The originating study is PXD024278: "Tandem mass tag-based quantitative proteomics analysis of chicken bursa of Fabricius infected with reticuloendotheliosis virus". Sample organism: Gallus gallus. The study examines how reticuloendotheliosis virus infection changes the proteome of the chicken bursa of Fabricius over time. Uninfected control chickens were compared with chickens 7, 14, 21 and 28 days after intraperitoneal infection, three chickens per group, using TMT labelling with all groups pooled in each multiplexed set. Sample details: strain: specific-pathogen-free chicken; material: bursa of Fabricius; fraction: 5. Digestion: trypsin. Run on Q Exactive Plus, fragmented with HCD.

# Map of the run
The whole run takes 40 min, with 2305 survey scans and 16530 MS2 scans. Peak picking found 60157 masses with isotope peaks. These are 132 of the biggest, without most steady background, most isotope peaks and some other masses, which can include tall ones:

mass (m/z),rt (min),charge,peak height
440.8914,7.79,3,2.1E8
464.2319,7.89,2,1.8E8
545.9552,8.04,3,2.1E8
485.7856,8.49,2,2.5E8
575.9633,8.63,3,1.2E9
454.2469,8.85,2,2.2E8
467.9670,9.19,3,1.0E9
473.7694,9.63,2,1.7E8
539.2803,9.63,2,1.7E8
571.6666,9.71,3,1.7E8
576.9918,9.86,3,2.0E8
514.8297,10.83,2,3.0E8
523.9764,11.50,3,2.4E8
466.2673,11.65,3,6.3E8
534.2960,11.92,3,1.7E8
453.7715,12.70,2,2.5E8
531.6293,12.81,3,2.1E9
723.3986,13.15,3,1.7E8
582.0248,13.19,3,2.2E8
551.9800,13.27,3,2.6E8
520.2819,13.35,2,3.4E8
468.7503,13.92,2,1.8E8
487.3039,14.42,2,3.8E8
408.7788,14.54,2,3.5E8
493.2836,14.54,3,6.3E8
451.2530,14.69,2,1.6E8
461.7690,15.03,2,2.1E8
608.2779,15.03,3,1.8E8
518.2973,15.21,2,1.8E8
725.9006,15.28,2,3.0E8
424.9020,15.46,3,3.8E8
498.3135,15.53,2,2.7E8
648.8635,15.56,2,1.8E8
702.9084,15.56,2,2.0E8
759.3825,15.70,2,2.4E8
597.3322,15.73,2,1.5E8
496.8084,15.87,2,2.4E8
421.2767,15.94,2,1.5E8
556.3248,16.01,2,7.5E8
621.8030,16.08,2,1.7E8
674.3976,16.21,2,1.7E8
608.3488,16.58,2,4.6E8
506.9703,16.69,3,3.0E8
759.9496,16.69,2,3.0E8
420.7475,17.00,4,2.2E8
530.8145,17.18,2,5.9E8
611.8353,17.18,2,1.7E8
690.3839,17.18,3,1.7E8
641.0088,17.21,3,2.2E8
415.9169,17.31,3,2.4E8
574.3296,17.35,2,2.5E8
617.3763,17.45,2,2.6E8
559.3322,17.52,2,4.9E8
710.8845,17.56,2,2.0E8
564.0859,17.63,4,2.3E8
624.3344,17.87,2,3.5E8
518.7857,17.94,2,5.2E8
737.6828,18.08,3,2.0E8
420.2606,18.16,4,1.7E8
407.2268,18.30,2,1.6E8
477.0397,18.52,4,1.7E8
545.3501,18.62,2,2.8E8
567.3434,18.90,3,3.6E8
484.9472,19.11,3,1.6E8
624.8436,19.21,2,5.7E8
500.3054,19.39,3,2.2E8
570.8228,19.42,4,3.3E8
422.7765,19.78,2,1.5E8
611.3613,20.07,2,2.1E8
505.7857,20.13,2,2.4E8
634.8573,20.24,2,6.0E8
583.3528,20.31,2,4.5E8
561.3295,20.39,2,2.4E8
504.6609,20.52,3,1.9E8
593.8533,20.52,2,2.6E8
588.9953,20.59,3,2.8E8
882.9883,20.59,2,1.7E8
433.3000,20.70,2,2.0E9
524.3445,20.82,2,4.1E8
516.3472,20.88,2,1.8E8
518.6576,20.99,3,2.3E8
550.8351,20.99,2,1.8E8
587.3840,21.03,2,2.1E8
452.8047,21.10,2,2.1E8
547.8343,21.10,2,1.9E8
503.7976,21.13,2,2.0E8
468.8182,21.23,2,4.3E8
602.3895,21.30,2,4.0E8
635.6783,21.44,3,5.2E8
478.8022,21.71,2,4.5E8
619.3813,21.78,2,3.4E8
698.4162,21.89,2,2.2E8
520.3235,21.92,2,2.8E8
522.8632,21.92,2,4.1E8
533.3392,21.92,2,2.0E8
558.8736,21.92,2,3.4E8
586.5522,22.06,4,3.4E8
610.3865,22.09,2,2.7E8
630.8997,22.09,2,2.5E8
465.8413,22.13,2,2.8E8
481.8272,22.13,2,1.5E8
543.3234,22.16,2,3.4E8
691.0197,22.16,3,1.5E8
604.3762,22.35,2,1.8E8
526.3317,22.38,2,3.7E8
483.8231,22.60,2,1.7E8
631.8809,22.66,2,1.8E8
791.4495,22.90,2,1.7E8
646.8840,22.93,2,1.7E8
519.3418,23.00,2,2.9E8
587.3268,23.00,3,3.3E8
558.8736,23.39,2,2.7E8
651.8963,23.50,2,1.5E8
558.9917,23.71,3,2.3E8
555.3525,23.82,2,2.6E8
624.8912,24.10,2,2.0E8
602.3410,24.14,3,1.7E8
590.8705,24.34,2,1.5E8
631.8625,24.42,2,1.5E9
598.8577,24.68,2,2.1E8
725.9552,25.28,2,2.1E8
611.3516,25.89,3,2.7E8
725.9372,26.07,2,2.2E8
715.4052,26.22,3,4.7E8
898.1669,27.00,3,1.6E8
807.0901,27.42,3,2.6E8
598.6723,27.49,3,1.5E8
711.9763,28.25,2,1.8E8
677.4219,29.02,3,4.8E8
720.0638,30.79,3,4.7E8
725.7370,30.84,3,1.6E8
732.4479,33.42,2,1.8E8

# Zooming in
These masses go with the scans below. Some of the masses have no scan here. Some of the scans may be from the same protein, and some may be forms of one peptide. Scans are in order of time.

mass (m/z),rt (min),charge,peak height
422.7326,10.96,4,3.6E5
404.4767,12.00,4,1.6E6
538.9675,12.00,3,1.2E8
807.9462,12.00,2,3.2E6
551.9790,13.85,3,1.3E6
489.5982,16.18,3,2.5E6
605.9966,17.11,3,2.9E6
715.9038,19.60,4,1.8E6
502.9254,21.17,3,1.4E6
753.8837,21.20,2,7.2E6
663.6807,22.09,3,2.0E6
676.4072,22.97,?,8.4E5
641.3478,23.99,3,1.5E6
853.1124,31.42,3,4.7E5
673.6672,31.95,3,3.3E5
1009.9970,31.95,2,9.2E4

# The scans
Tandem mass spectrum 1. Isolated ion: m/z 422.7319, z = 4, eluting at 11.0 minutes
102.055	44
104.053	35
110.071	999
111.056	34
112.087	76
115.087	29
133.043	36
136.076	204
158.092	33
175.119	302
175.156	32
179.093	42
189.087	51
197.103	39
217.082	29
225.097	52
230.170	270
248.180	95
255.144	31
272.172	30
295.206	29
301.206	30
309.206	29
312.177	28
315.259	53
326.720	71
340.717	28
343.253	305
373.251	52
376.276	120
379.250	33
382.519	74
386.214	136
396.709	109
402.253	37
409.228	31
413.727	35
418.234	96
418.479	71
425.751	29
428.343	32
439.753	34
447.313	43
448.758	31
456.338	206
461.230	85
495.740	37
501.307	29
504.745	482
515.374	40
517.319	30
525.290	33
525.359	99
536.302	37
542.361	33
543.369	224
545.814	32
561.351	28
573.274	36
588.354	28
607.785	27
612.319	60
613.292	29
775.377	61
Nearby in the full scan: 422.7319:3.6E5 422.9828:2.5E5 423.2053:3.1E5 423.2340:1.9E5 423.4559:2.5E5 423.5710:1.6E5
Peak identities:
imm. E	102.055
imm. H	110.071
imm. R-NH3	112.087
imm. Y	136.076
y1-NH3	158.092
y1	175.119
internal SE-CO	189.087
internal SH-CO	197.103
internal SE	217.082
internal SH	225.097
cleaved tag	230.170
a1	315.259
b4++	340.717
b1	343.253
y9+++	382.519
y3	386.214
y6++	396.709
precursor-NH3++++	418.479
a2	428.343
b6-H2O++	439.753
b6++	448.758
b2	456.338
y7++	461.230
y8-H2O++	495.740
y8++	504.745
a3	515.374
y4-NH3	525.290
b3-H2O	525.359
b3	543.369
y9++	573.274
y10-H2O++	607.785
y5-NH3	612.319
y6-NH3	775.377
First choice: [TMT6plex]-LLSHSEYSRPNR
Estimated confidence: almost certain, 99%

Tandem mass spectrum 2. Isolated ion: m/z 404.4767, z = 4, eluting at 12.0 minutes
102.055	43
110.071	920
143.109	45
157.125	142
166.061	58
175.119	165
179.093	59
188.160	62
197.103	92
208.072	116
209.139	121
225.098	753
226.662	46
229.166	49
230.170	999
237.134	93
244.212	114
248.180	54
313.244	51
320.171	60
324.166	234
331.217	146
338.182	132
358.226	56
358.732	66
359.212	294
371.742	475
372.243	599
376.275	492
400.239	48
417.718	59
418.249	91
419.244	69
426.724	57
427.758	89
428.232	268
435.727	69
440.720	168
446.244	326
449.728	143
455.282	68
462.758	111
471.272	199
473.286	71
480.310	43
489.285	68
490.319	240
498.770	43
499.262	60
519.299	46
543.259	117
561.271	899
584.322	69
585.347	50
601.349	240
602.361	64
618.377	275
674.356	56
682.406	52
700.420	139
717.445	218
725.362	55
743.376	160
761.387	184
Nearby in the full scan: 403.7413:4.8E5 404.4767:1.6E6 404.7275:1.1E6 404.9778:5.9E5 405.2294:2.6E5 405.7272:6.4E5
Peak identities:
imm. E	102.055
imm. H	110.071
internal SH-CO	197.103
internal HV-CO	209.139
internal SH	225.098
cleaved tag	230.170
internal HV	237.134
internal LSH-H2O	320.171
internal SHV	324.166
a1	331.217
internal LSH	338.182
b1	359.212
y1	376.275
a2	418.249
y5-NH3++	419.244
y5++	427.758
b2-H2O	428.232
b6-H2O++	440.720
b2	446.244
b6++	449.728
y6-NH3++	462.758
y6++	471.272
y2	490.319
b7++	499.262
y7-NH3++	519.299
b3-H2O	543.259
b3	561.271
y3-NH3	601.349
y3	618.377
b4	674.356
y4-NH3	700.420
y4	717.445
b5-H2O	743.376
b5	761.387
First choice: [TMT6plex]-ESDLSHVQNK[TMT6plex]
Estimated confidence: almost certain, 99%

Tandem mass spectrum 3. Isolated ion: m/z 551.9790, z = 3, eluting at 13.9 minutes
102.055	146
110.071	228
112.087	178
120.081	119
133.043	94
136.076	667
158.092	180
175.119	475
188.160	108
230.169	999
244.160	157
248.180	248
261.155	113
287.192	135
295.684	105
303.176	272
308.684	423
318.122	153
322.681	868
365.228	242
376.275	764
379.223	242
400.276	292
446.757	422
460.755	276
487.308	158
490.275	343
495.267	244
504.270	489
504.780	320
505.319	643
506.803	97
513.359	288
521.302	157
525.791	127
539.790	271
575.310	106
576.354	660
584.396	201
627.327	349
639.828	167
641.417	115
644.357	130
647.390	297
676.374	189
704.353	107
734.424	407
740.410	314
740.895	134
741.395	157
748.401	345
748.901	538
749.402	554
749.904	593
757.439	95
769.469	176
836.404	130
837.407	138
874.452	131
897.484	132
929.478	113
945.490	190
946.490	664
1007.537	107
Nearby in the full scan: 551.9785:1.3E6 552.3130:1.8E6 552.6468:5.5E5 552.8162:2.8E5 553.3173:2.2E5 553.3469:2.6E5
Peak identities:
imm. E	102.055
imm. R-NH3	112.087
imm. Y	136.076
cleaved tag	230.169
y2-H2O++	244.160
b3++	322.681
y1	376.275
b4++	379.223
b5++	460.755
y2-H2O	487.308
b6-H2O++	495.267
b6++	504.270
y2	505.319
b7++	539.790
b8++	575.310
y3	576.354
b3-NH3	627.327
b9++	639.828
b3	644.357
y4	647.390
y5	734.424
b4-NH3	740.410
b4	757.439
y6	897.484
b6	1007.537
First choice: [TMT6plex]-REEIYSAAEK[TMT6plex]
Estimated confidence: almost certain, 99%

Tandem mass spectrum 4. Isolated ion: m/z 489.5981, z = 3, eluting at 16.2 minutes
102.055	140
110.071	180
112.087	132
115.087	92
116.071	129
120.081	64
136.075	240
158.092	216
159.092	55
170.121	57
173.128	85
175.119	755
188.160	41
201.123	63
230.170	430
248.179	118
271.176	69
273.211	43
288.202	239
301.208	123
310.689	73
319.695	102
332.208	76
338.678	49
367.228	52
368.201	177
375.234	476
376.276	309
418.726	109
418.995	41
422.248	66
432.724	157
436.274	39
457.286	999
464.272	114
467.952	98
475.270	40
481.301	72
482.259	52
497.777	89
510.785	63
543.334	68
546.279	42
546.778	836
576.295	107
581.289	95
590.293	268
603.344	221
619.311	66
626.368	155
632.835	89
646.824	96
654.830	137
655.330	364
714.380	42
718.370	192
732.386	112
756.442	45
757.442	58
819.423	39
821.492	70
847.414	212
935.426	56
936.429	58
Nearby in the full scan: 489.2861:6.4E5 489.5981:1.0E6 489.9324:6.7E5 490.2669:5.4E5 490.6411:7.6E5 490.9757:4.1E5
Peak identities:
imm. E	102.055
imm. R-NH3	112.087
imm. Y	136.075
y1-NH3	158.092
internal SL-CO	173.128
y1	175.119
internal SL	201.123
cleaved tag	230.170
y2-NH3	271.176
a1	273.211
y2	288.202
b1	301.208
b3++	310.689
b4++	368.201
y3	375.234
b5++	432.724
a2	436.274
b2	464.272
b7++	546.778
b8-H2O++	581.289
b8++	590.293
y5	603.344
y6-H2O	714.380
b4-NH3	718.370
y6	732.386
y7	847.414
First choice: [TMT6plex]-AYRDELDSLR
Estimated confidence: almost certain, 99%

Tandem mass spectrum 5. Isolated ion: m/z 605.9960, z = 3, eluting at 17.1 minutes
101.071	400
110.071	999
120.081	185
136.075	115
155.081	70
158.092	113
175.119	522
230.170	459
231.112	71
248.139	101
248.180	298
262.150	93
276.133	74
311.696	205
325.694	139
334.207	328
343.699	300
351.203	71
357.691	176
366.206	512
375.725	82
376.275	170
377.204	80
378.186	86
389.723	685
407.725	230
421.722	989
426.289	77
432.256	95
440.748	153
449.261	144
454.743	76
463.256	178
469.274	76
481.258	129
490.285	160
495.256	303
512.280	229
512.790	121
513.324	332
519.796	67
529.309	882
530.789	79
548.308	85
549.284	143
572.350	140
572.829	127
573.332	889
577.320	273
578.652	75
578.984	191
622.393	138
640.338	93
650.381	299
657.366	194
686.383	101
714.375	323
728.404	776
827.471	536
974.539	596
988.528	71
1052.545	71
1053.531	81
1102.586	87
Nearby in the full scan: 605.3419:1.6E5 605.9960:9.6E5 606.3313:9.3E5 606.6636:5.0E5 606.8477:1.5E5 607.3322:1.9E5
Peak identities:
imm. Q	101.071
imm. H	110.071
imm. F	120.081
internal PG	155.081
y1-NH3	158.092
y1	175.119
cleaved tag	230.170
internal QF-CO	248.139
y2	262.150
internal QF	276.133
b4++	357.691
b1	377.204
b5++	421.722
b2-CH4SO	426.289
y4	432.256
b2	490.285
b6++	495.256
y5-NH3	512.280
b3-CH4SO	513.324
y5	529.309
b3	577.320
y6-NH3	640.338
b4-CH4SO	650.381
y6	657.366
a4	686.383
b4	714.375
y7	728.404
y8	827.471
y9	974.539
First choice: [TMT6plex]-M[Oxidation]LSHQFVAQPGLSR
Estimated confidence: almost certain, 99%

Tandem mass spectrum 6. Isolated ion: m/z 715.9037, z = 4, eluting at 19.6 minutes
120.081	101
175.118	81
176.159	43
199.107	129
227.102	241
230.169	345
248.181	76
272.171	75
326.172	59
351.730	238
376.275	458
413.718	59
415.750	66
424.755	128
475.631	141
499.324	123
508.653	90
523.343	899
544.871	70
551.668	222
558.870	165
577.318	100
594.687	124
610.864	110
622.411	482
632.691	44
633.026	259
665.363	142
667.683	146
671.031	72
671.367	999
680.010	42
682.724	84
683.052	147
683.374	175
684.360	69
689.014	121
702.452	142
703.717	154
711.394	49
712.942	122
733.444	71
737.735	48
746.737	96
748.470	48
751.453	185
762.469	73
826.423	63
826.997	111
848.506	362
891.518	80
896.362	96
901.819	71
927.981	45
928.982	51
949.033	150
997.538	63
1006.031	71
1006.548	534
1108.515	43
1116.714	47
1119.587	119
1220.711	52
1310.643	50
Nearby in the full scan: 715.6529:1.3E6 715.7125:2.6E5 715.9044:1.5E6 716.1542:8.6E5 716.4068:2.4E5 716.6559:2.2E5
Peak identities:
imm. F	120.081
internal PE-CO	199.107
internal PE	227.102
cleaved tag	230.169
internal PEV	326.172
b2++	351.730
y1	376.275
y5-H2O++	415.750
y5++	424.755
b7+++	475.631
b8+++	508.653
y2	523.343
b9+++	551.668
b4++	558.870
b10+++	594.687
y3	622.411
b11+++	633.026
b12+++	671.367
b2	702.452
b13+++	703.717
precursor-NH3++++	711.394
b7++	712.942
y4-H2O	733.444
b14+++	746.737
y4	751.453
b8++	762.469
b9++	826.997
y5	848.506
b10++	891.518
b11++	949.033
b12-H2O++	997.538
b12++	1006.548
b14++	1119.587
First choice: [TMT6plex]-K[TMT6plex]DGK[TMT6plex]PPNVEEDDPEVFK[TMT6plex] selected as M+1
Estimated confidence: almost certain, 99%

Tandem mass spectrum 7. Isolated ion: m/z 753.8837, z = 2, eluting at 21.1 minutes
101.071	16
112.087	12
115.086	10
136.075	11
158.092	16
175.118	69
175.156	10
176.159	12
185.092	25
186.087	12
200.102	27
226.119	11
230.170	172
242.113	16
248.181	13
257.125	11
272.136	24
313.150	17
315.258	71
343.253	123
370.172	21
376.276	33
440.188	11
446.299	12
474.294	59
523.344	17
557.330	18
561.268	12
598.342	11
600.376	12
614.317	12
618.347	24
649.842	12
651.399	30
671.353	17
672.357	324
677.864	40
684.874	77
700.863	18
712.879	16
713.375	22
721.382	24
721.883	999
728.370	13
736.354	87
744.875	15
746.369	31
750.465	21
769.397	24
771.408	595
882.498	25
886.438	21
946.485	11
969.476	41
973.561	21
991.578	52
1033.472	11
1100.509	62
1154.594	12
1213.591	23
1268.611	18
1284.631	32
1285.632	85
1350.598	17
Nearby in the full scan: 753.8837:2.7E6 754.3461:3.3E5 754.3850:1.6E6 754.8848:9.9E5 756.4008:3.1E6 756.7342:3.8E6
Peak identities:
imm. Q	101.071
imm. R-NH3	112.087
y1-NH3	158.092
y1	175.118
cleaved tag	230.170
y2-NH3	272.136
a1	315.258
b1	343.253
a2	446.299
b2	474.294
b3-CH4SO	557.330
y5	561.268
b4-CH4SO	672.357
precursor-CH4SO++	721.883
b4	736.354
precursor-H2O++	744.875
y7	771.408
b6-CH4SO	882.498
y8	886.438
b6	946.485
y9-CH4SO	969.476
y9	1033.472
y10-CH4SO	1100.509
First choice: [TMT6plex]-LMM[Oxidation]DPLSGQNR
Estimated confidence: almost certain, 99%

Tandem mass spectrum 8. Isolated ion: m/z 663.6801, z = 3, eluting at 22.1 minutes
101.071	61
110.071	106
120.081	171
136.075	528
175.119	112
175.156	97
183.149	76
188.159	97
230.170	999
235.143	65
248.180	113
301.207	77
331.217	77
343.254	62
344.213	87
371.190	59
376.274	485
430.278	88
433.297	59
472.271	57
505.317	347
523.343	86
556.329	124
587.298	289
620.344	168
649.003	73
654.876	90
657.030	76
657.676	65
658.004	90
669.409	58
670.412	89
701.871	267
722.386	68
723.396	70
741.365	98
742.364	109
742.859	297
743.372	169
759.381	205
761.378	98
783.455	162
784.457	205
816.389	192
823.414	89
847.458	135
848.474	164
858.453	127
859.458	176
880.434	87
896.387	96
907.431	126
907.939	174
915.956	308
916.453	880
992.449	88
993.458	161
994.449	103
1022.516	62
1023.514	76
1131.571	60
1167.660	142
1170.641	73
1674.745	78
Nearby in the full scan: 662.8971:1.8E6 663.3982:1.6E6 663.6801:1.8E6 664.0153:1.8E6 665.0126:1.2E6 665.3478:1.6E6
Peak identities: none made
First choice: unknown

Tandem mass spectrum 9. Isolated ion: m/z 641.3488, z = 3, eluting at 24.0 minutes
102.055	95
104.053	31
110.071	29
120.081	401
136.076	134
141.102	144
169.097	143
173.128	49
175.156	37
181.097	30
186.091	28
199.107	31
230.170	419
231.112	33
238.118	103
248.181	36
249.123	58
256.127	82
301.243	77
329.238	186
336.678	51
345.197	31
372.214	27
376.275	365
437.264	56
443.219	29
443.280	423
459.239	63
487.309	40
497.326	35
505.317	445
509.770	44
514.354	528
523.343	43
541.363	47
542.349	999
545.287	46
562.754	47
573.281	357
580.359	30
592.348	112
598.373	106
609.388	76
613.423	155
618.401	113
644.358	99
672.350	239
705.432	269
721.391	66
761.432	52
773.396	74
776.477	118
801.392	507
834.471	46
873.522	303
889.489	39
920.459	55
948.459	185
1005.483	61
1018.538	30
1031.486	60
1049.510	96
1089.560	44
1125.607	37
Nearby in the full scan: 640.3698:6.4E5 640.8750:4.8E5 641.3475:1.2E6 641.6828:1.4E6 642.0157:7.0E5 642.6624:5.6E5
Peak identities:
imm. E	102.055
imm. F	120.081
internal PA-CO	141.102
internal PA	169.097
internal TP-H2O	181.097
internal TP	199.107
cleaved tag	230.170
internal FT-H2O	231.112
internal PAS-H2O	238.118
internal FT	249.123
internal PAS	256.127
b1	345.197
y1	376.275
y6++	437.264
b2	459.239
y2-H2O	487.309
y2	505.317
a3	545.287
b3	573.281
y3	618.401
a4	644.358
b4	672.350
y4	705.432
a5	773.396
y5	776.477
b5	801.392
y6	873.522
a6	920.459
b6	948.459
b7	1049.510
First choice: [TMT6plex]-DNNVEFTPASIEK[TMT6plex]
Estimated confidence: almost certain, 99%

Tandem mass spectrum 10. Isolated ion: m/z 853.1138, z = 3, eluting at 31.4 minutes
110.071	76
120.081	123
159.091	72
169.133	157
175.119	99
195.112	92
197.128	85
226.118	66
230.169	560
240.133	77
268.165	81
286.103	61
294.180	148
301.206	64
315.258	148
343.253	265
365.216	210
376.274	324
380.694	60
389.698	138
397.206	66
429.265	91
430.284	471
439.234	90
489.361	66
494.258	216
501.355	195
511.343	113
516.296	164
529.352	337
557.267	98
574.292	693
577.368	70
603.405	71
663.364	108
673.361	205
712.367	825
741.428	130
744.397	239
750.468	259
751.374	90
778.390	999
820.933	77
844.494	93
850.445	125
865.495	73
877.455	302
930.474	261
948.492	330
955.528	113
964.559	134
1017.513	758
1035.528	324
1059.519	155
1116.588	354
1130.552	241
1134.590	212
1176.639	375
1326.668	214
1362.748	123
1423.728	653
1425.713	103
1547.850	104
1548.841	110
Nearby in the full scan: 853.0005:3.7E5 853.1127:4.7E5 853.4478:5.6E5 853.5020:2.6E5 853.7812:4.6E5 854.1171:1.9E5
Peak identities:
imm. F	120.081
imm. W	159.091
internal VP-CO	169.133
y1	175.119
internal PP	195.112
internal VP	197.128
internal PQ	226.118
cleaved tag	230.169
internal PVA	268.165
internal VPP	294.180
b1	301.206
internal PPVA	365.216
internal PVAE	397.206
b2	429.265
internal PPVAE	494.258
b3	516.296
y5-NH3	557.267
y5	574.292
b4	663.364
y6	673.361
y13++	712.367
y7	744.397
b5	778.390
b6	877.455
y8	930.474
b7	948.492
b8-H2O	1017.513
b8	1035.528
y9	1059.519
b9-H2O	1116.588
y10	1130.552
b9	1134.590
y12	1326.668
y13	1423.728
First choice: [TMT6plex]-AQSFDVASVPPVAEWAVPQSSR
Estimated confidence: almost certain, 99%

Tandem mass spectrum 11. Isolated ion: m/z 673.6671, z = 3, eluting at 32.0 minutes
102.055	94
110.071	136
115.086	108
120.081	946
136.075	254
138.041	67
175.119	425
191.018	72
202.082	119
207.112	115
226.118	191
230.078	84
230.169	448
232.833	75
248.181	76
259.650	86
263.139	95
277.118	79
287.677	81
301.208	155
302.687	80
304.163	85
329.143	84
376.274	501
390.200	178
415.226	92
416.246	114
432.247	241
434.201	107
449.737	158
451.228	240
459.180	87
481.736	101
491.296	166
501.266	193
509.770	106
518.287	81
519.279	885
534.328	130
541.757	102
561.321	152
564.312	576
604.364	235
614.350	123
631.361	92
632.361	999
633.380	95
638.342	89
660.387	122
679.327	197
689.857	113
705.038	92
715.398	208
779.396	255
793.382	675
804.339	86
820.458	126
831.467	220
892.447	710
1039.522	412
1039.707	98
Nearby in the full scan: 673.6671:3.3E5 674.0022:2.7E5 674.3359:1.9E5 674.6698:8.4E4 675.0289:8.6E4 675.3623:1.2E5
Peak identities:
imm. E	102.055
imm. F	120.081
y1	175.119
internal NS	202.082
y3++	226.118
internal ND	230.078
cleaved tag	230.169
internal FE	277.118
b1	301.208
y2	304.163
internal VND	329.143
internal IFE	390.200
b2	432.247
y3-NH3	434.201
y3	451.228
b3-H2O	501.266
b3	519.279
y4	564.312
a4	604.364
b4-H2O	614.350
b4	632.361
b5-CH4SO	715.398
b5	779.396
y6	793.382
y7	892.447
y8	1039.522
First choice: [TMT6plex]-AMSIM[Oxidation]NSFVNDIFER
Estimated confidence: almost certain, 99%

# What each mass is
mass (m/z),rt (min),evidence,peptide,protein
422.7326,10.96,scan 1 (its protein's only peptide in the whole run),[TMT6plex]-LLSHSEYSRPNR,WDR20 (rests on one peptide)
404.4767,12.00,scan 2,[TMT6plex]-ESDLSHVQNK[TMT6plex],HNRNPR
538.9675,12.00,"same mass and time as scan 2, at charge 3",[TMT6plex]-ESDLSHVQNK[TMT6plex],HNRNPR
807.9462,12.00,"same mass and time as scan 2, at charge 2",[TMT6plex]-ESDLSHVQNK[TMT6plex],HNRNPR
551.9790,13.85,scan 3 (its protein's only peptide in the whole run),[TMT6plex]-REEIYSAAEK[TMT6plex],HSD17B13 (rests on one peptide)
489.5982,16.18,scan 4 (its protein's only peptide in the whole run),[TMT6plex]-AYRDELDSLR,CCDC88B (rests on one peptide)
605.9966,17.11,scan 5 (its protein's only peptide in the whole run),[TMT6plex]-M[Oxidation]LSHQFVAQPGLSR,Mitogen-activated protein kinase kinase kinase kinase (A0A8V0Y9Q1) (rests on one peptide)
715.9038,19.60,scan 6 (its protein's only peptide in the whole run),[TMT6plex]-K[TMT6plex]DGK[TMT6plex]PPNVEEDDPEVFK[TMT6plex] selected as M+1,DNAJC8 (rests on one peptide)
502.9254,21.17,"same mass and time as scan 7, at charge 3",[TMT6plex]-LMM[Oxidation]DPLSGQNR,HNRNPR
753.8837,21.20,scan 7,[TMT6plex]-LMM[Oxidation]DPLSGQNR,HNRNPR
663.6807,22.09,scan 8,no label,-
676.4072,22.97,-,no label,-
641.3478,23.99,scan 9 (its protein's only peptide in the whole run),[TMT6plex]-DNNVEFTPASIEK[TMT6plex],MANF (rests on one peptide)
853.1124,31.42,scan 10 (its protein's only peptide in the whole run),[TMT6plex]-AQSFDVASVPPVAEWAVPQSSR,ITSN1 (rests on one peptide)
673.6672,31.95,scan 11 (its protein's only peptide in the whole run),[TMT6plex]-AMSIM[Oxidation]NSFVNDIFER,H2B-VII (rests on one peptide)
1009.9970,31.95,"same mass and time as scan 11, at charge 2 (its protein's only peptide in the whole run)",[TMT6plex]-AMSIM[Oxidation]NSFVNDIFER,H2B-VII (rests on one peptide)

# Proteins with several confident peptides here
- Scans 2 and 7: 2 peptides of Heterogeneous nuclear ribonucleoprotein R (HNRNPR, A0A8V0YGA1). These scans cover residues 120-129 and 231-241 of its 668 residues.